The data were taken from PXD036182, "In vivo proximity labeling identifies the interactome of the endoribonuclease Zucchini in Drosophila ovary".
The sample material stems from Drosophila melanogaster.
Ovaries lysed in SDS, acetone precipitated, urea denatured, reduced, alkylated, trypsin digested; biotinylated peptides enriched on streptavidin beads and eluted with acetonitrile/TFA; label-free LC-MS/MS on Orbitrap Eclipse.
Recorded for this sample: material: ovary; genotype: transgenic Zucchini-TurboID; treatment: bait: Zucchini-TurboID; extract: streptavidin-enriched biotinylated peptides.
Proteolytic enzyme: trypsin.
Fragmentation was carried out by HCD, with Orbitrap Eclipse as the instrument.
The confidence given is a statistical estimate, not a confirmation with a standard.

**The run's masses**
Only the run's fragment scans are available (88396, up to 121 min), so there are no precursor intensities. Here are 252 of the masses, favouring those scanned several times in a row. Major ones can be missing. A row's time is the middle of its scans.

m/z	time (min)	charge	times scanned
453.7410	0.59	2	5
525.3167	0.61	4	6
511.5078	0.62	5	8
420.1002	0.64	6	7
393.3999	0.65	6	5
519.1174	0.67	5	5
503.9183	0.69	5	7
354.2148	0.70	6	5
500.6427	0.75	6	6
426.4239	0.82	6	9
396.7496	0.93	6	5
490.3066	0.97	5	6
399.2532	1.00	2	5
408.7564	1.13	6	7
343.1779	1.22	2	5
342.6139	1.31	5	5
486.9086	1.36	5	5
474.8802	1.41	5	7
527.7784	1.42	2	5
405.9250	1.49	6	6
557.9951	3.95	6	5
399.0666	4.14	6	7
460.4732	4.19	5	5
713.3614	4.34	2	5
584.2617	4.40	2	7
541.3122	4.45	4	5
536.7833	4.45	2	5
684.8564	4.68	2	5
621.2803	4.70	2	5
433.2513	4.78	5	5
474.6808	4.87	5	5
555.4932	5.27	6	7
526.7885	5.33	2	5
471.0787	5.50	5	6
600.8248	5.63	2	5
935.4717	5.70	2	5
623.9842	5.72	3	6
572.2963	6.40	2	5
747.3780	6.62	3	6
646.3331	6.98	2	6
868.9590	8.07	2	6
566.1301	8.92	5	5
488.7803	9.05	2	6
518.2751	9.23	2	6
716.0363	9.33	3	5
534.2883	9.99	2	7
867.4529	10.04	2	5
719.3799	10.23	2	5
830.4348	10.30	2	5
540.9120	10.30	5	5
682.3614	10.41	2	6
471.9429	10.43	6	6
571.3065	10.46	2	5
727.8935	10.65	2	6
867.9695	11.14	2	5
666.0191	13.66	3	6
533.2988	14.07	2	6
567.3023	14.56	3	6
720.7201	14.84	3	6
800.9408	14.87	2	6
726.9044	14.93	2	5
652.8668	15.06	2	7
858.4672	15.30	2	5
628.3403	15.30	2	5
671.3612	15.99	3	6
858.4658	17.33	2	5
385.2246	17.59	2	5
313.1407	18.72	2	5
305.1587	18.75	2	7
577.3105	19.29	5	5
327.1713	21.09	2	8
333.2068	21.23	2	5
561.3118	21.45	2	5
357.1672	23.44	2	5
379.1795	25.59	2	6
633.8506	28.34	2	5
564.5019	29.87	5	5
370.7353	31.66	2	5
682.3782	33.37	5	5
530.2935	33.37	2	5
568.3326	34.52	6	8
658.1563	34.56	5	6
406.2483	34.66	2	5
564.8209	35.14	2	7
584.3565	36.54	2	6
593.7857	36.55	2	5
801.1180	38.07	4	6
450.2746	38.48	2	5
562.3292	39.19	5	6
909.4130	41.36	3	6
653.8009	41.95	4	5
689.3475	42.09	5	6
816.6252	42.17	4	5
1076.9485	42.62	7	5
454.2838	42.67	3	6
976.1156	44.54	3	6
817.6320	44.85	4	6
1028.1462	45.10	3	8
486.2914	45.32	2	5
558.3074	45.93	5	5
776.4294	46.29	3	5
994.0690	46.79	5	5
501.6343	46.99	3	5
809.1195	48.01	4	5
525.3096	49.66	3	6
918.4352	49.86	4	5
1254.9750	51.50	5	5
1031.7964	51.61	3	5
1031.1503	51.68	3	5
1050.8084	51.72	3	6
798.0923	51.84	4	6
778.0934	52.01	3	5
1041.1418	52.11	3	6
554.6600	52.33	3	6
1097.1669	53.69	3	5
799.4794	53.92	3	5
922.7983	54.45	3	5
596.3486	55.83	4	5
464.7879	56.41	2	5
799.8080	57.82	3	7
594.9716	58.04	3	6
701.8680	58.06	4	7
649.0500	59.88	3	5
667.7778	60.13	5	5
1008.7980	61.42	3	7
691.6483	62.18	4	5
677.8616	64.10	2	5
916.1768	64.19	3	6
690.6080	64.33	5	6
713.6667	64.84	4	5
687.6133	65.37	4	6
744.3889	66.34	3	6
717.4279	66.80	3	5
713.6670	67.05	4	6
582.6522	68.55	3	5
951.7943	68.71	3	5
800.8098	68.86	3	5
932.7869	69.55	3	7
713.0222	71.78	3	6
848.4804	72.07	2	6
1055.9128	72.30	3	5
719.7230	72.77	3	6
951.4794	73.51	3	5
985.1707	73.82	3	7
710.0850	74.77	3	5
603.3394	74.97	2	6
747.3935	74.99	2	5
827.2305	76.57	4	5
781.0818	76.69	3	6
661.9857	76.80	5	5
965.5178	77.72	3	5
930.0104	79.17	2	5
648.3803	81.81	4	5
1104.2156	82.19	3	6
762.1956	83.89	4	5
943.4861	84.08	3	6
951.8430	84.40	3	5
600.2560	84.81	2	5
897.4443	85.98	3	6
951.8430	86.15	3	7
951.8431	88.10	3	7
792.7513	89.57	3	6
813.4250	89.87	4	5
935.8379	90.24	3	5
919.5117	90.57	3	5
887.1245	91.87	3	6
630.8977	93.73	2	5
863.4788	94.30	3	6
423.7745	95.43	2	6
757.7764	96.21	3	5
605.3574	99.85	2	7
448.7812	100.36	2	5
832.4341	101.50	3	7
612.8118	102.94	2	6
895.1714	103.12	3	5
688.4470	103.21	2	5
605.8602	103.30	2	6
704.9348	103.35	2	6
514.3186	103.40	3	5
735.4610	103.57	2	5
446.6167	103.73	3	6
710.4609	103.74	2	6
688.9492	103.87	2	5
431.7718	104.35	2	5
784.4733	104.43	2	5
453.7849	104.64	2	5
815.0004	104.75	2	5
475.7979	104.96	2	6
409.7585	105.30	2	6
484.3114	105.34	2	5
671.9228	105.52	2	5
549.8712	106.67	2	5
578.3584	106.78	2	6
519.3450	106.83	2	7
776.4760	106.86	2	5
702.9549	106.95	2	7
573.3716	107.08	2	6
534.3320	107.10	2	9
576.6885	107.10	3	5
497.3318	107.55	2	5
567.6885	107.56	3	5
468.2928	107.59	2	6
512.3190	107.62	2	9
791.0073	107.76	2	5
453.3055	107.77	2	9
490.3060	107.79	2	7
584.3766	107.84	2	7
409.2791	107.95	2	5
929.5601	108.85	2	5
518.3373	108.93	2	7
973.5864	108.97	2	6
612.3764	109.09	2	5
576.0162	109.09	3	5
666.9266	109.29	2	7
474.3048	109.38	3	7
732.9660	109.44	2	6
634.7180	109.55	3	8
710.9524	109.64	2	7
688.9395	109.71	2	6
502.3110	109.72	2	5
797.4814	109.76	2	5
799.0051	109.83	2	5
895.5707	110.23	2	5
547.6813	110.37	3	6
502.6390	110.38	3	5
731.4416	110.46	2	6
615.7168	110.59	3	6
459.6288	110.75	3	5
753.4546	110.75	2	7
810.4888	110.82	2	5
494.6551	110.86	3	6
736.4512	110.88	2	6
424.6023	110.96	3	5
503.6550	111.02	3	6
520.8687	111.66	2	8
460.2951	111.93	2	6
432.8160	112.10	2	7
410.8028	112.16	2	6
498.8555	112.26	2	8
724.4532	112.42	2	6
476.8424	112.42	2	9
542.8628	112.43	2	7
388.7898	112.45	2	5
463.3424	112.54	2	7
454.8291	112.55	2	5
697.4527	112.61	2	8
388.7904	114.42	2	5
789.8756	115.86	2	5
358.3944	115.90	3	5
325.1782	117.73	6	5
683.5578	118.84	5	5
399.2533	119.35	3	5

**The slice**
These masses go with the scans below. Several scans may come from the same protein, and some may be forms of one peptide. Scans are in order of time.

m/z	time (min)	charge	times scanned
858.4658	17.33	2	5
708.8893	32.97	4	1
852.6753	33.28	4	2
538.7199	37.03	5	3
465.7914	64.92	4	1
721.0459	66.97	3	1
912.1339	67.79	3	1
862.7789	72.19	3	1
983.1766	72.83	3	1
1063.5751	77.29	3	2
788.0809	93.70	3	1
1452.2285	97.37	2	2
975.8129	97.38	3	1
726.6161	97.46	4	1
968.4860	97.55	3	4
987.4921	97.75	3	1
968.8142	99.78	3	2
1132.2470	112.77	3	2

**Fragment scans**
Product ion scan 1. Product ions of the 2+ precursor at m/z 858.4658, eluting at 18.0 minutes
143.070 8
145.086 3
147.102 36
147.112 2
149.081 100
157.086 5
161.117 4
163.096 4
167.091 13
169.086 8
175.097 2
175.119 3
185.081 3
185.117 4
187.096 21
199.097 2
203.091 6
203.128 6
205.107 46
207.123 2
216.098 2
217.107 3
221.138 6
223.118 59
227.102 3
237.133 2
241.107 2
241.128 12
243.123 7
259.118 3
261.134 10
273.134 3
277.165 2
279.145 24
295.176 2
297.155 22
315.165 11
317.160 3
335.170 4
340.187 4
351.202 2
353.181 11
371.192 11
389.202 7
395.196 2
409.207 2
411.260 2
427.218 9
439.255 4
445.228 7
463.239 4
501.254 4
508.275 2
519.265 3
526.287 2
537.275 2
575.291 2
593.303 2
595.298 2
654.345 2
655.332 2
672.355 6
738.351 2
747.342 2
What each peak is: -
Peptide matches: no peptide assigned

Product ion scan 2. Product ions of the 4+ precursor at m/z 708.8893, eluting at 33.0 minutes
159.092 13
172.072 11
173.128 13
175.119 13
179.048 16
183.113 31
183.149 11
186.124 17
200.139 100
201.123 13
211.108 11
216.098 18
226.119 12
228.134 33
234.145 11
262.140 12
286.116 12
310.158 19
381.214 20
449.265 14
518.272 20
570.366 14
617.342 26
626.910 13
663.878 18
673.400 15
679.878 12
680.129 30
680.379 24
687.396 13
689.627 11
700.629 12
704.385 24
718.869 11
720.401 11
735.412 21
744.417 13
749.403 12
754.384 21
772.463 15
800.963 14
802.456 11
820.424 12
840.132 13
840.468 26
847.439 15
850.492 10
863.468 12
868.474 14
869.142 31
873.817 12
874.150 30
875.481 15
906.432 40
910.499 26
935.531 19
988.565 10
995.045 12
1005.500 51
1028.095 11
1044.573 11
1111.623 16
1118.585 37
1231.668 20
What each peak is: -
Peptide matches: none found

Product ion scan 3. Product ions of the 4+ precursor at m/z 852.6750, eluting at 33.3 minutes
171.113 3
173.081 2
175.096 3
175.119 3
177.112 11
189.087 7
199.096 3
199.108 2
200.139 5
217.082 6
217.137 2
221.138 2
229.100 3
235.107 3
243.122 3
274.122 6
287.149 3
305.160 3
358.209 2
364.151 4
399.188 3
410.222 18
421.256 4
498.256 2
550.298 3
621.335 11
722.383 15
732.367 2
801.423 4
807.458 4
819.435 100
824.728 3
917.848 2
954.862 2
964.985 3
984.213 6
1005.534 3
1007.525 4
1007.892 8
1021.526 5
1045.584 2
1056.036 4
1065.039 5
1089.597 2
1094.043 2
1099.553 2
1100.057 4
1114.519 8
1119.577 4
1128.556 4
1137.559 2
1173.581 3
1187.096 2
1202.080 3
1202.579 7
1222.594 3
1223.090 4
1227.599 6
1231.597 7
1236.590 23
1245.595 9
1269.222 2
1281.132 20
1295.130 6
What each peak is:
175.119 y1 +R
421.256 y3 +VF
550.298 y4 +E
621.335 y5 +A
722.383 y6 +T
819.435 y7 +P
410.222 y7++
1005.534 y9 +SV
1119.577 y11 +GG
217.082 b2 +SE
964.985 b16++
1021.526 b17++ +L
1065.039 b18++ +S
1202.080 b21++ +C(cam)GG
1245.595 b22++ +S
1295.130 b23++ +V
305.160 y2-NH3
801.423 y7-H2O
1056.036 b18-H2O++
1236.590 b22-H2O++
189.087 a2
171.113 int. AV
199.108 int. PT
235.107 int. YA
358.209 int. KQT
399.188 int. PTAE
498.256 int. PTAEV
1202.579 b21++ isotope
Peptide matches:
1) SEENYAVVGRRYKQTFLSC(cam)GGSVPTAEVFR (90%)

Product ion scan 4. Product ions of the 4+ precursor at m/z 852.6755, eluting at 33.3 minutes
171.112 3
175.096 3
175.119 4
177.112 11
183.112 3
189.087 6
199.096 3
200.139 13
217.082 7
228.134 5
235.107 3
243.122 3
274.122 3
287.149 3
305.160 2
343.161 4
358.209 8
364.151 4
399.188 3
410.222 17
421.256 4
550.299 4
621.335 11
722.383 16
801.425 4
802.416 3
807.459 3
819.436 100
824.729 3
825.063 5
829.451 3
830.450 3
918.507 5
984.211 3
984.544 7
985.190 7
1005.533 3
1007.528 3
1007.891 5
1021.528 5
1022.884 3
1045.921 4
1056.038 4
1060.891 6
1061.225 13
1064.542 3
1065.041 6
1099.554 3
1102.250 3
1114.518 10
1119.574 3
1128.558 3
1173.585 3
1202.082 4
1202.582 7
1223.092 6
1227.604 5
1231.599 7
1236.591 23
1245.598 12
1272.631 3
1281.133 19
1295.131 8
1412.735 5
Same precursor as scan 3 and at about the same time. Shared peaks include that scan's y3, y4, y5, y6, y7, y7++, y9 and y11.
What each peak is:
175.119 y1 +R
421.256 y3 +VF
550.299 y4 +E
621.335 y5 +A
722.383 y6 +T
819.436 y7 +P
410.222 y7++
918.507 y8 +V
1005.533 y9 +S
1119.574 y11 +GG
1064.542 y28+++
217.082 b2 +SE
1021.528 b17++
1065.041 b18++ +S
1202.082 b21++ +C(cam)GG
1245.598 b22++ +S
1295.131 b23++ +V
305.160 y2-NH3
801.425 y7-H2O
802.416 y7-NH3
1056.038 b18-H2O++
1236.591 b22-H2O++
189.087 a2
171.112 int. AV
235.107 int. YA
358.209 int. KQT
399.188 int. PTAE
1202.582 b21++ isotope
Peptide matches:
1) SEENYAVVGRRYKQTFLSC(cam)GGSVPTAEVFR (90%)

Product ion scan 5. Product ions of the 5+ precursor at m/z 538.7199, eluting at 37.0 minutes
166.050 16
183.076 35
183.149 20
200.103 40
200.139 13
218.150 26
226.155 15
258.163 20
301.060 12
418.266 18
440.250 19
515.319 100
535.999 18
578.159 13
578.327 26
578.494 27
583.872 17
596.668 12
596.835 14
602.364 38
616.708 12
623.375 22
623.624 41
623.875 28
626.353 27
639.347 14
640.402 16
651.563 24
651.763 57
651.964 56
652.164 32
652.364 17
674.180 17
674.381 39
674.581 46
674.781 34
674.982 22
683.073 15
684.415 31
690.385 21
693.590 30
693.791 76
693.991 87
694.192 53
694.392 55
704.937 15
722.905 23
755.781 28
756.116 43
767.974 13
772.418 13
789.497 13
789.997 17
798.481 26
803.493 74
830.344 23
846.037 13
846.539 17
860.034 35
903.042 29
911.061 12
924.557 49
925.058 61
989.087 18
What each peak is:
218.150 y2 +AK
418.266 y4 +SI
515.319 y5 +P
258.163 y5++
772.418 y7 +EQ
684.415 y19+++
755.781 y21+++ +VD
798.481 y22+++ +K
200.103 b2 +AQ
639.347 b6
903.042 b17++
602.364 b17+++
683.073 b19+++ +IE
200.139 y2-H2O
626.353 y6-NH3
183.076 b2-NH3
440.250 int. PKVD
756.116 y21+++ isotope
Peptide matches:
1) AQPKVDSRLIVLRSAVAIEQPSIAK (90%)

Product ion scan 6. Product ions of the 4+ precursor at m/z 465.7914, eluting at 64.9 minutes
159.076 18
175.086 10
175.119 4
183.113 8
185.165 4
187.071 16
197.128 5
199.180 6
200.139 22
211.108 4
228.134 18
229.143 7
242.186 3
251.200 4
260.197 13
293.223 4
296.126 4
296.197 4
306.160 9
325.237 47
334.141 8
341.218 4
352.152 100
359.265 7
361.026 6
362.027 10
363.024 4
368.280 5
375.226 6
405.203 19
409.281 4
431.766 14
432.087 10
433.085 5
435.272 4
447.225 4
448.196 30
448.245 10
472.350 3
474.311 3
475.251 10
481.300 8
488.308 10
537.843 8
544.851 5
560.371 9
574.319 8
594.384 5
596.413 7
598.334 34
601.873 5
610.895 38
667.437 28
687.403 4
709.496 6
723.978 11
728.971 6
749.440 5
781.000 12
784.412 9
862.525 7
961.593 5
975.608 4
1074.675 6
What each peak is:
260.197 y2 +LK
359.265 y3 +V
472.350 y4 +L
560.371 y10++
610.895 y11++ +T
667.437 y12++ +L
723.978 y13++ +L
781.000 y14++ +N
187.071 b2 +GE
242.186 y2-H2O
159.076 a2
341.218 int. INL
435.272 int. IAHL
Peptide matches:
1) GEINLLTGIRIAHLVLK (99%)

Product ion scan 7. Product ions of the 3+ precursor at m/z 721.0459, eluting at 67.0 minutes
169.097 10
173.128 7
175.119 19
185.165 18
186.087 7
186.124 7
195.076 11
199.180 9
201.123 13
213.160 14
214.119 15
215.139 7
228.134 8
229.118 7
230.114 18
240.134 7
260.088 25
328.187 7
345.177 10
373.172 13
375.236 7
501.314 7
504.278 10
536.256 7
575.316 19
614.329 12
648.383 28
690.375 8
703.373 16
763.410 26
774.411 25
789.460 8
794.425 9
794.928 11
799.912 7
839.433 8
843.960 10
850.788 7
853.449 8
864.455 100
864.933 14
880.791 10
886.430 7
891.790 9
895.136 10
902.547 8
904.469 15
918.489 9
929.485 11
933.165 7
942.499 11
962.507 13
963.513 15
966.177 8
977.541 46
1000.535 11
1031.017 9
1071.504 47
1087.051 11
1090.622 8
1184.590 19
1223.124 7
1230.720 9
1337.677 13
What each peak is:
175.119 y1 +R
501.314 y4 +NLV
648.383 y5 +F
763.410 y6 +D
864.455 y7 +T
977.541 y8 +I
1090.622 y9 +I
214.119 b2 +VN
886.430 b8
1071.504 b10 +GQ
536.256 b10++
1184.590 b11 +I
703.373 y12-NH3++
186.124 a2
Peptide matches:
1) VNMAVHSFGQIITDFNLVR (99%)

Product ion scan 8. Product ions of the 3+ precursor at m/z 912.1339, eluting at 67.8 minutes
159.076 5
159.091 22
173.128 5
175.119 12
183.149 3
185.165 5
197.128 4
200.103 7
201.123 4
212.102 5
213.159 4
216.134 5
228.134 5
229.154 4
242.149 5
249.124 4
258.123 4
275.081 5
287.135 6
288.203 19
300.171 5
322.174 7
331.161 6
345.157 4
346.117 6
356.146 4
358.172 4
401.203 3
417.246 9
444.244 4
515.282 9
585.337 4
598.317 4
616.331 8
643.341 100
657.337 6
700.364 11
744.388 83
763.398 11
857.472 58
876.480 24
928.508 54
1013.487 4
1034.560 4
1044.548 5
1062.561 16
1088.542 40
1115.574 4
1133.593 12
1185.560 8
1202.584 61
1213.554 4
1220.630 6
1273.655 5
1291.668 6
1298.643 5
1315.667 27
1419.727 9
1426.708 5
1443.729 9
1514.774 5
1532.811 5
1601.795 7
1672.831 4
What each peak is:
175.119 y1 +R
288.203 y2 +I
417.246 y3 +E
643.341 y5 +PE
322.174 y5++
744.388 y6 +T
857.472 y7 +L
928.508 y8 +A
1088.542 y9 +C(cam)
1202.584 y10 +N
1315.667 y11 +L
1443.729 y12 +Q
1514.774 y13 +A
1601.795 y14 +S
1672.831 y15 +A
216.134 b2 +SK
331.161 b3 +D
444.244 b4 +L
515.282 b5 +A
616.331 b6 +T
763.398 b7 +F
876.480 b8 +L
1062.561 b9 +W
1133.593 b10 +A
1220.630 b11 +S
1291.668 b12 +A
1419.727 b13 +Q
1532.811 b14 +L
1185.560 y10-NH3
1298.643 y11-NH3
1426.708 y12-NH3
598.317 b6-H2O
1044.548 b9-H2O
1273.655 b12-H2O
1034.560 a9
159.076 int. AS
200.103 int. AQ
228.134 int. LN
242.149 int. QL
249.124 int. TF
258.123 int. WA
275.081 int. NC(cam)
287.135 int. SAQ
300.171 int. LW
345.157 int. WAS
346.117 int. NC(cam)A
356.146 int. PEE
358.172 int. ASAQ
401.203 int. DLAT
159.091 imm(W)
Peptide matches:
1) SKDLATFLWASAQLNC(cam)ALTPEEIR (99%)

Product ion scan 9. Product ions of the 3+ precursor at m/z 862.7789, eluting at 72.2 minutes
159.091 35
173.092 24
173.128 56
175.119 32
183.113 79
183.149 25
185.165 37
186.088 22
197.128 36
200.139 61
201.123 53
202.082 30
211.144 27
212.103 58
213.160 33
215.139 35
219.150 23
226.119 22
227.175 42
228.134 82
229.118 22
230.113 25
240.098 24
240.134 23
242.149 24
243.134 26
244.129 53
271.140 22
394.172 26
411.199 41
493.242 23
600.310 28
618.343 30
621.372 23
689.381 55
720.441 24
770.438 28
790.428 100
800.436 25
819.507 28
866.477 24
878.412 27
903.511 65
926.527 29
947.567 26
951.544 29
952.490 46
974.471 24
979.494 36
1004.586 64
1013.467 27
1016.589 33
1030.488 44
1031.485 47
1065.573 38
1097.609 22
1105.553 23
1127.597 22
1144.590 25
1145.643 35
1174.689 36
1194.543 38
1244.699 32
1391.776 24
What each peak is:
618.343 y5
689.381 y6 +A
790.428 y7 +T
903.511 y8 +L
1016.589 y9 +L
1145.643 y10 +E
1244.699 y11 +V
1391.776 y12 +F
228.134 b2 +VQ
1031.485 b10
1194.543 b11 +Y
1013.467 b10-H2O
200.139 a2
Peptide matches:
1) VQTMGAQESVYFVELLTAEQTLK as its M+1 isotope (90%)

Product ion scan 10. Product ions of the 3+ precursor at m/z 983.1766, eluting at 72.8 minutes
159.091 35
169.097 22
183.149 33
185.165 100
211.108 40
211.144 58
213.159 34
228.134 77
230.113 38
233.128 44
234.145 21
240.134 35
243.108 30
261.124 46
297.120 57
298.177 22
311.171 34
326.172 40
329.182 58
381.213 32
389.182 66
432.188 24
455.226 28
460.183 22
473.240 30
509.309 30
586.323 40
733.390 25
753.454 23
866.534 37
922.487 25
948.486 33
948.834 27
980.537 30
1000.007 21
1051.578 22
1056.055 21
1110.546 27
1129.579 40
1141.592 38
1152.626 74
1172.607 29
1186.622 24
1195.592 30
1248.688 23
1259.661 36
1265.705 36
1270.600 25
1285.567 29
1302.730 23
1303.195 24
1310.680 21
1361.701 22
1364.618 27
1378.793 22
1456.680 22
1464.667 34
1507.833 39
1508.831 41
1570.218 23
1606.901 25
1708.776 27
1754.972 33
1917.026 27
What each peak is:
234.145 y2 +SK
381.213 y3 +F
509.309 y4 +K
980.537 y8
1051.578 y9 +A
1152.626 y10 +T
1265.705 y11 +L
1378.793 y12 +L
1507.833 y13 +E
1606.901 y14 +V
1917.026 y16 +YF
228.134 b2 +VQ
329.182 b3 +T
1248.688 y11-NH3
211.108 b2-NH3
311.171 b3-H2O
1508.831 y13 isotope
Peptide matches:
1) VQTMGAQESVYFVELLTAEQTLKFSK (99%)

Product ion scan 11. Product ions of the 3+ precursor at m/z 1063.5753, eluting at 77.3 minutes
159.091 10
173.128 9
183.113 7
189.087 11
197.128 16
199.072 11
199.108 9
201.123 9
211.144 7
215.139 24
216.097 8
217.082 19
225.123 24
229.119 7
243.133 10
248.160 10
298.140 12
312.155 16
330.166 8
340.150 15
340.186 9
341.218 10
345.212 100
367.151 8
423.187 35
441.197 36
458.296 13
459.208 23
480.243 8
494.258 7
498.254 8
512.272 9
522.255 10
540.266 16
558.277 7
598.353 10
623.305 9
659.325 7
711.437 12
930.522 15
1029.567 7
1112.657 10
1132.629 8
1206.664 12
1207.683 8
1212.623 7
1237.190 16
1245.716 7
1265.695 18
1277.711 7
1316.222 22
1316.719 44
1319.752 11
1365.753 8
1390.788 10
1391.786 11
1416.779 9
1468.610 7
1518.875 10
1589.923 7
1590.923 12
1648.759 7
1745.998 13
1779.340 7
What each peak is:
248.160 y2 +TK
345.212 y3 +P
458.296 y4 +I
930.522 y9
1206.664 y11 +YL
1319.752 y12 +L
1390.788 y13 +A
1518.875 y14 +K
1589.923 y15 +A
1745.998 y17 +GV
1237.190 y23++
1265.695 y24++ +G
1316.222 y25++ +T
1365.753 y26++ +V
243.133 b2 +EL
459.208 b4 +DT
558.277 b5 +V
659.325 b6 +T
225.123 b2-H2O
340.150 b3-H2O
441.197 b4-H2O
540.266 b5-H2O
215.139 a2
330.166 a3
173.128 int. TV-CO
183.113 int. TV-H2O
189.087 int. ST
199.072 int. DT-H2O
199.108 int. PT
201.123 int. TV
211.144 int. PL
217.082 int. DT
229.119 int. LD
340.186 int. PLE
159.091 imm(W)
1316.719 y25++ isotope
1391.786 y13 isotope
1590.923 y15 isotope
Peptide matches:
1) ELDTVTGPLETTWGVAKALYLGNSTLIPTK (99%)

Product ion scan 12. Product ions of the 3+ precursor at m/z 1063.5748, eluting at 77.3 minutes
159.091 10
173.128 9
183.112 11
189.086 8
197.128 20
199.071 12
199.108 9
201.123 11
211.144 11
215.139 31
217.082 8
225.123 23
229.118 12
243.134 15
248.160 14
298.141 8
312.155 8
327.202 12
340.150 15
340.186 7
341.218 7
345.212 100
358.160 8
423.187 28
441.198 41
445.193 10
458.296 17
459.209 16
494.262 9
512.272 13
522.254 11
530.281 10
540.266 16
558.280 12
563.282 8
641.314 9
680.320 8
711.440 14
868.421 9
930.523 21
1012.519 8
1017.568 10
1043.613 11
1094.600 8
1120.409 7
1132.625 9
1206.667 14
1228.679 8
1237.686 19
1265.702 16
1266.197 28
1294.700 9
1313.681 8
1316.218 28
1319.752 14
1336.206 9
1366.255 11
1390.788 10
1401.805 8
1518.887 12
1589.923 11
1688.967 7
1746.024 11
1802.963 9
The same precursor as scan 11 and at about the same time. Recurring here: scan 11's y11, y12, y13, y14, y15, y17, y24++ and y25++.
What each peak is:
248.160 y2 +TK
345.212 y3 +P
458.296 y4 +I
930.523 y9
1043.613 y10 +L
1206.667 y11 +Y
1319.752 y12 +L
1390.788 y13 +A
1518.887 y14 +K
1589.923 y15 +A
1746.024 y17 +GV
1265.702 y24++
1316.218 y25++ +T
243.134 b2 +EL
358.160 b3 +D
459.209 b4 +T
558.280 b5 +V
327.202 y3-H2O
1228.679 y23-NH3++
225.123 b2-H2O
340.150 b3-H2O
441.198 b4-H2O
540.266 b5-H2O
641.314 b6-H2O
215.139 a2
530.281 a5
173.128 int. TV-CO
183.112 int. TV-H2O
189.086 int. ST
199.071 int. DT-H2O
199.108 int. PT
201.123 int. TV
211.144 int. PL
217.082 int. DT
229.118 int. LD
340.186 int. PLE
159.091 imm(W)
1266.197 y24++ isotope
Peptide matches:
1) ELDTVTGPLETTWGVAKALYLGNSTLIPTK (99%)

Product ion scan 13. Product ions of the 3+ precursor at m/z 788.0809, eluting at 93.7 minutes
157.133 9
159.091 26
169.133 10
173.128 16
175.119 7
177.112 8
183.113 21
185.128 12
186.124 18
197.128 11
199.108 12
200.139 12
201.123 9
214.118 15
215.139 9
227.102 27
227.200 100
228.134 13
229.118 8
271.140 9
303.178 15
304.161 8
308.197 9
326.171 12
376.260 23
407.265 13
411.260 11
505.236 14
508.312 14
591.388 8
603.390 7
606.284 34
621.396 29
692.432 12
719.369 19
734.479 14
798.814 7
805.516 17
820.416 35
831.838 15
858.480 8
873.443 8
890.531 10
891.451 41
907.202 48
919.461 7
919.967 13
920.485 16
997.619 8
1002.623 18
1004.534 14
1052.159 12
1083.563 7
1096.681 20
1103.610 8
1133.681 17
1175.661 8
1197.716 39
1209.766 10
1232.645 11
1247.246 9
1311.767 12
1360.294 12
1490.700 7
What each peak is:
175.119 y1 +R
303.178 y3 +AG
505.236 y5 +SD
606.284 y6 +T
719.369 y7 +L
820.416 y8 +T
891.451 y9 +A
1004.534 y10 +L
1103.610 y11 +V
1232.645 y12 +E
214.118 b2 +NV
271.140 b3 +G
873.443 y9-H2O
186.124 a2
Peptide matches:
1) NVGLMTLSNTVEVLATLTSDAGR (99%)

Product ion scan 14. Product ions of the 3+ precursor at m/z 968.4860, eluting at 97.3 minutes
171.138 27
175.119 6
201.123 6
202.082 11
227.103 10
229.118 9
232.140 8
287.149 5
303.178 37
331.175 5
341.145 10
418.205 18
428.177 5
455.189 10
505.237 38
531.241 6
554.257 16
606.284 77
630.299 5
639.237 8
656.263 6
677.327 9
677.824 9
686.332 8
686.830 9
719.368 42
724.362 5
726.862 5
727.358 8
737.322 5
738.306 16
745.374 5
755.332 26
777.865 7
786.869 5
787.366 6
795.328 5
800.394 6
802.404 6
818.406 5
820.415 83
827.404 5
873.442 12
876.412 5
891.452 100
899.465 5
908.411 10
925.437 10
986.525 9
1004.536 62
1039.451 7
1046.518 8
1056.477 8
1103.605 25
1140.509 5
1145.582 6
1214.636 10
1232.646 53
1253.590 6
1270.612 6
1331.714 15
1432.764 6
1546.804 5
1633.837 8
Relative to scan 13, this peptide measures about 541.22 Da heavier. The peaks in common include scan 13's y5, y6, y7, y8, y9, y10, y11 and y12. Shifted by that mass: that scan's b2 to 755.332 (b7 here).
What each peak is:
175.119 y1 +R
232.140 y2 +G
303.178 y3 +A
418.205 y4 +D
505.237 y5 +S
606.284 y6 +T
719.368 y7 +L
820.415 y8 +T
891.452 y9 +A
1004.536 y10 +L
1103.605 y11 +V
1232.646 y12 +E
1331.714 y13 +V
1432.764 y14 +T
1546.804 y15 +N
1633.837 y16 +S
202.082 b2 +SN
428.177 b4 +PE
656.263 b6 +NN
755.332 b7 +V
925.437 b9 +GL
1056.477 b10 +M
1270.612 b12 +TL
802.404 y8-H2O
873.442 y9-H2O
986.525 y10-H2O
1214.636 y12-H2O
639.237 b6-NH3
737.322 b7-H2O
738.306 b7-NH3
795.328 b8-NH3
908.411 b9-NH3
1039.451 b10-NH3
1140.509 b11-NH3
1253.590 b12-NH3
201.123 int. LS
227.103 int. PE
229.118 int. VE
341.145 int. NPE
455.189 int. NPEN
554.257 int. PENNV
Peptide matches:
1) SNPENNVGLMTLSNTVEVLATLTSDAGR (99%)

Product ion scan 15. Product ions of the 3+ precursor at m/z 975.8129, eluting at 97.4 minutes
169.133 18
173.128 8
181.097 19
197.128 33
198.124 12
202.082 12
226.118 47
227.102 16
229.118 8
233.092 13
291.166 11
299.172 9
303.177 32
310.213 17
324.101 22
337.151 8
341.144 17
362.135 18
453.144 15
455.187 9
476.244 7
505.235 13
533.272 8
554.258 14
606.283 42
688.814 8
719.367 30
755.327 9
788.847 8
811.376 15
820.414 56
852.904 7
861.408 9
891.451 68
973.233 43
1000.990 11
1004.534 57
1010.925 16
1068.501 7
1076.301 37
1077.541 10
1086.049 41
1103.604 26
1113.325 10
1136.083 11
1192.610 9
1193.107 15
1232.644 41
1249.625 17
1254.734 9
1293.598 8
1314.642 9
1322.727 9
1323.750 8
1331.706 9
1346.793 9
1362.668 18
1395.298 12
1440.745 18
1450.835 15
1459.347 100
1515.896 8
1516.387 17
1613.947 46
What each peak is: -
Peptide matches: unidentified

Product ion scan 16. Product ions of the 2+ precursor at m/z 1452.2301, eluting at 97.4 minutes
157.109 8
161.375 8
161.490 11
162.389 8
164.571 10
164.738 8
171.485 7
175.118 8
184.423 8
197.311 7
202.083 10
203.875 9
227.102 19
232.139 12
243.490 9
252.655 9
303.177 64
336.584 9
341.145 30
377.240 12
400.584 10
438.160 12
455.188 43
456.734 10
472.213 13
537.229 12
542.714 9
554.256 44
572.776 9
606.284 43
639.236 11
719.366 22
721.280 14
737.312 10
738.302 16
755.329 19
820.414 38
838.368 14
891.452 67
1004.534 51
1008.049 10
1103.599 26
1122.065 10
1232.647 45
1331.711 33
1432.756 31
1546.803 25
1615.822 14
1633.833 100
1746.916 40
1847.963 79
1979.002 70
Same neutral mass as scan 14, at another charge and at about the same time. Shared peaks include that scan's y9, y10, y11, y12, y13, y14, y15 and y16.
What each peak is:
175.118 y1 +R
232.139 y2 +G
303.177 y3 +A
606.284 y6 +TSD
719.366 y7 +L
820.414 y8 +T
891.452 y9 +A
1004.534 y10 +L
1103.599 y11 +V
1232.647 y12 +E
1331.711 y13 +V
1432.756 y14 +T
1546.803 y15 +N
1633.833 y16 +S
1746.916 y17 +L
1847.963 y18 +T
1979.002 y19 +M
202.083 b2 +SN
755.329 b7
157.109 y1-H2O
1615.822 y16-H2O
639.236 b6-NH3
737.312 b7-H2O
738.302 b7-NH3
227.102 int. PE
341.145 int. NPE
455.188 int. NPEN
554.256 int. PENNV
Peptide matches:
1) SNPENNVGLMTLSNTVEVLATLTSDAGR (99%)

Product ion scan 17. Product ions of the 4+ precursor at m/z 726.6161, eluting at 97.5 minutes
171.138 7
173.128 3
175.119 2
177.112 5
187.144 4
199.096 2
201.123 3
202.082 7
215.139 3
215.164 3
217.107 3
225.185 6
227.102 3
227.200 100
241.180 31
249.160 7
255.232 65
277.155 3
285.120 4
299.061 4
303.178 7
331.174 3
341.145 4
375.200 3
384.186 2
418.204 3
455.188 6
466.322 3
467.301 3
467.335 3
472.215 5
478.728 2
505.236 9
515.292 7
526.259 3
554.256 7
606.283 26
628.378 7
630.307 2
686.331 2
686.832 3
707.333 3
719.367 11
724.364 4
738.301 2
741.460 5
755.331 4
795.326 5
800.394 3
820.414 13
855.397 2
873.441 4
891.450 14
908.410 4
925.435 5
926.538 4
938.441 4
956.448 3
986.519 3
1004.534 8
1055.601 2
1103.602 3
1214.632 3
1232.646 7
Same neutral mass as scan 14, at another charge and at about the same time. The peaks in common include that scan's y5, y6, y7, y8, y9, y10, y11 and y12.
What each peak is:
175.119 y1 +R
303.178 y3 +AG
418.204 y4 +D
505.236 y5 +S
606.283 y6 +T
719.367 y7 +L
820.414 y8 +T
891.450 y9 +A
1004.534 y10 +L
1103.602 y11 +V
1232.646 y12 +E
202.082 b2 +SN
755.331 b7
925.435 b9 +GL
873.441 y9-H2O
986.519 y10-H2O
1214.632 y12-H2O
738.301 b7-NH3
795.326 b8-NH3
908.410 b9-NH3
341.145 int. NPE
455.188 int. NPEN
554.256 int. PENNV
Peptide matches:
1) SNPENNVGLMTLSNTVEVLATLTSDAGR (99%)

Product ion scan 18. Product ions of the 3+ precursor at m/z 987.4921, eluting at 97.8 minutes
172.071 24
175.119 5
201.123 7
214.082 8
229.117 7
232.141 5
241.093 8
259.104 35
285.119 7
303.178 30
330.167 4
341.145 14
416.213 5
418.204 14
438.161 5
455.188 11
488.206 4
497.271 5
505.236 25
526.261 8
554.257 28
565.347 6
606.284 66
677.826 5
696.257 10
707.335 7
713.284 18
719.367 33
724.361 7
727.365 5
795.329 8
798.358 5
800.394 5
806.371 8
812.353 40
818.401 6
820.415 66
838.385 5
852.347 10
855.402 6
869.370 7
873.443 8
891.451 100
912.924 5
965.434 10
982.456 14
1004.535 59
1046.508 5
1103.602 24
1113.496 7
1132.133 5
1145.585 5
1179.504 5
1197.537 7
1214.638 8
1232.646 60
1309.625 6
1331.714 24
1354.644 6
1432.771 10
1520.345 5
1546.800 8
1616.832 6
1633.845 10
Compared with scan 16, this peptide measures about 57.01 Da heavier. Shared peaks include that scan's y9, y10, y11, y12, y13, y14, y15 and y16. Shifted by that mass: that scan's b7 to 812.353.
What each peak is:
175.119 y1 +R
232.141 y2 +G
303.178 y3 +A
418.204 y4 +D
505.236 y5 +S
606.284 y6 +T
719.367 y7 +L
820.415 y8 +T
891.451 y9 +A
1004.535 y10 +L
1103.602 y11 +V
1232.646 y12 +E
1331.714 y13 +V
1432.771 y14 +T
1546.800 y15 +N
1633.845 y16 +S
259.104 b2 +(cam)-SN
713.284 b6
812.353 b7 +V
869.370 b8 +G
982.456 b9 +L
1113.496 b10 +M
488.206 y5-NH3
873.443 y9-H2O
1214.638 y12-H2O
241.093 b2-H2O
696.257 b6-NH3
795.329 b7-NH3
852.347 b8-NH3
965.434 b9-NH3
1309.625 b12-H2O
201.123 int. LS
229.117 int. VE
330.167 int. TVE
341.145 int. NPE
416.213 int. TLSN
455.188 int. NPEN
554.257 int. PENNV
Peptide matches:
1) (cam)-SNPENNVGLMTLSNTVEVLATLTSDAGR (55%)

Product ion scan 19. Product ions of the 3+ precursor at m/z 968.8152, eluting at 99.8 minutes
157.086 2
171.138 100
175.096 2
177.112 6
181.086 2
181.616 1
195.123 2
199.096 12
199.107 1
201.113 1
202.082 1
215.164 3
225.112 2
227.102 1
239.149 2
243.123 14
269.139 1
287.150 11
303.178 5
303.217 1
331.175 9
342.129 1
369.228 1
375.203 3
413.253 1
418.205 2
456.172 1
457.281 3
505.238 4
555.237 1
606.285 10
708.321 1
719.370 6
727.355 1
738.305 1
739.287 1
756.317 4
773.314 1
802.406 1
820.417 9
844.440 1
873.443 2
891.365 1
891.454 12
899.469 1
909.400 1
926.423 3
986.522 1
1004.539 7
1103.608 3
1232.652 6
Compared with scan 16, this peptide measures about 0.98 Da heavier. Recurring here: scan 16's y3, y6, y7, y8, y9, y10, y11 and y12. Moved by the same mass: scan 16's b7 to 756.317.
What each peak is:
303.178 y3 +AGR
418.205 y4 +D
505.238 y5 +S
606.285 y6 +T
719.370 y7 +L
820.417 y8 +T
891.454 y9 +A
1004.539 y10 +L
1103.608 y11 +V
1232.652 y12 +E
202.082 b2 +SN
756.317 b7
926.423 b9 +GL
802.406 y8-H2O
873.443 y9-H2O
986.522 y10-H2O
738.305 b7-H2O
739.287 b7-NH3
909.400 b9-NH3
342.129 int. PEN(deam)
456.172 int. NPEN(deam)
Peptide matches:
1) SNPEN(deam)NVGLMTLSNTVEVLATLTSDAGR (50%)
2) SNPENN(deam)VGLMTLSNTVEVLATLTSDAGR (25%)
3) SN(deam)PENNVGLMTLSNTVEVLATLTSDAGR (5%)
Too few site-determining ions to place the modification firmly.

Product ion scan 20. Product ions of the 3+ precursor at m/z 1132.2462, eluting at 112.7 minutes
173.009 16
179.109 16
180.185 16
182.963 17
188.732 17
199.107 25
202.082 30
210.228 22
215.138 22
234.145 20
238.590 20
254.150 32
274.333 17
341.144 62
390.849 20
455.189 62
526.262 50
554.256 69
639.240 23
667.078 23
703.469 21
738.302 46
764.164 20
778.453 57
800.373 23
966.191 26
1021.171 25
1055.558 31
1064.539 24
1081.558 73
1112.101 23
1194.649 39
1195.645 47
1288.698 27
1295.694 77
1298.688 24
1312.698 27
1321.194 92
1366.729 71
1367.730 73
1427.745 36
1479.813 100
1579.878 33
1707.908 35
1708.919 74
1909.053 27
What each peak is:
234.145 y2 +SK
778.453 y7
1081.558 y10 +TSD
1194.649 y11 +L
1295.694 y12 +T
1366.729 y13 +A
1479.813 y14 +L
1707.908 y16 +EV
202.082 b2 +SN
1064.539 y10-NH3
639.240 b6-NH3
738.302 b7-NH3
341.144 int. NPE
455.189 int. NPEN
554.256 int. PENNV
1195.645 y11 isotope
1367.730 y13 isotope
Peptide matches:
1) SNPENNVGLM(ox)TLSNTVEVLATLTSDAGRIFSK (90%)

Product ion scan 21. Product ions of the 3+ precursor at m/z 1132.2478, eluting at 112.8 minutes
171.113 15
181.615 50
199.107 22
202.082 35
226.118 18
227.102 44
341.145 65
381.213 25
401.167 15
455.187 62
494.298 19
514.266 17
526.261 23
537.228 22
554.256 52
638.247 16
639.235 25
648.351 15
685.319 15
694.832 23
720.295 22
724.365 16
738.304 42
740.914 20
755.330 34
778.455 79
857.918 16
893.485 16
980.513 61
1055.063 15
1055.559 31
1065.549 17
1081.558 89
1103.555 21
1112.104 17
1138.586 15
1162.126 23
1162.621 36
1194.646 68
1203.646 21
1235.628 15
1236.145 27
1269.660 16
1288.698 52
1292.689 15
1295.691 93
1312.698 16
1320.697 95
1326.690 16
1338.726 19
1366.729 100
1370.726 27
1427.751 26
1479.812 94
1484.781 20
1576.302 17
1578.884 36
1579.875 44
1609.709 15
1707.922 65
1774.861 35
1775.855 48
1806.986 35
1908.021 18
Same precursor as scan 20 and at about the same time. Shared peaks include scan 20's b2, y7, y10, y11, y12, y13, y14 and y16.
What each peak is:
381.213 y3 +FSK
494.298 y4 +I
778.455 y7 +AGR
893.485 y8 +D
980.513 y9 +S
1081.558 y10 +T
1194.646 y11 +L
1295.691 y12 +T
648.351 y12++
1366.729 y13 +A
1479.812 y14 +L
1578.884 y15 +V
1707.922 y16 +E
1806.986 y17 +V
1055.063 y20++ +SNT
1162.126 y22++ +TL
1320.697 y25++ +GLM(ox)
202.082 b2 +SN
755.330 b7
1288.698 y25-CH4SO++
638.247 b6-H2O
639.235 b6-NH3
738.304 b7-NH3
171.113 int. GL
199.107 int. PE-CO
227.102 int. PE
341.145 int. NPE
455.187 int. NPEN
554.256 int. PENNV
1055.559 y20++ isotope
1162.621 y22++ isotope
1579.875 y15 isotope
Peptide matches:
1) SNPENNVGLM(ox)TLSNTVEVLATLTSDAGRIFSK (99%)

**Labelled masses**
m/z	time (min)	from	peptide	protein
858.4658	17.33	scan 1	not assigned	-
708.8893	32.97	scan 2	not assigned	-
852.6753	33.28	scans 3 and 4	SEENYAVVGRRYKQTFLSC(cam)GGSVPTAEVFR	LD37516p (Q9VC06)
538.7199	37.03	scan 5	AQPKVDSRLIVLRSAVAIEQPSIAK	LD45607p (Q7KTG0)
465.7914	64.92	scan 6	GEINLLTGIRIAHLVLK	Rpn10
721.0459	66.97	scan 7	VNMAVHSFGQIITDFNLVR	LD37516p (Q9VC06)
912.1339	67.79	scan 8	SKDLATFLWASAQLNC(cam)ALTPEEIR	LD45607p (Q7KTG0)
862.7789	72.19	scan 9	VQTMGAQESVYFVELLTAEQTLK as its M+1 isotope	LD45607p (Q7KTG0)
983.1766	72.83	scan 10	VQTMGAQESVYFVELLTAEQTLKFSK	LD45607p (Q7KTG0)
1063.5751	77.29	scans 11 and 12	ELDTVTGPLETTWGVAKALYLGNSTLIPTK	LD37516p (Q9VC06)
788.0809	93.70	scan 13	NVGLMTLSNTVEVLATLTSDAGR	Rpn10
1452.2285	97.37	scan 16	SNPENNVGLMTLSNTVEVLATLTSDAGR	Rpn10
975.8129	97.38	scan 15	not assigned	-
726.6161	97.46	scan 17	SNPENNVGLMTLSNTVEVLATLTSDAGR	Rpn10
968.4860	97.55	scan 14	SNPENNVGLMTLSNTVEVLATLTSDAGR	Rpn10
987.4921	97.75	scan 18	(cam)-SNPENNVGLMTLSNTVEVLATLTSDAGR (uncertain)	Rpn10, if the peptide is right
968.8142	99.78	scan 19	SNPEN(deam)NVGLMTLSNTVEVLATLTSDAGR (site uncertain)	Rpn10
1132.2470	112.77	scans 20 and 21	SNPENNVGLM(ox)TLSNTVEVLATLTSDAGRIFSK	Rpn10

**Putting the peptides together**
- Scans 3, 4, 7, 11 and 12: 3 peptides of LD37516p (Dmel\CG11771, Q9VC06). These scans cover residues 102-131, 212-230 and 673-702 of its 730 residues.
- Scans 5, 8, 9 and 10: 4 peptides of LD45607p (CG31879, Q7KTG0). These scans cover residues 330-353, 408-432 and 488-513 of its 570 residues.
- Scans 6, 13, 14, 16, 17, 19, 20 and 21: 4 peptides of 26S proteasome non-ATPase regulatory subunit 4 (Rpn10, P55035). These scans cover residues 43-74 and 82-98 of its 396 residues. Scan 18 may belong here too.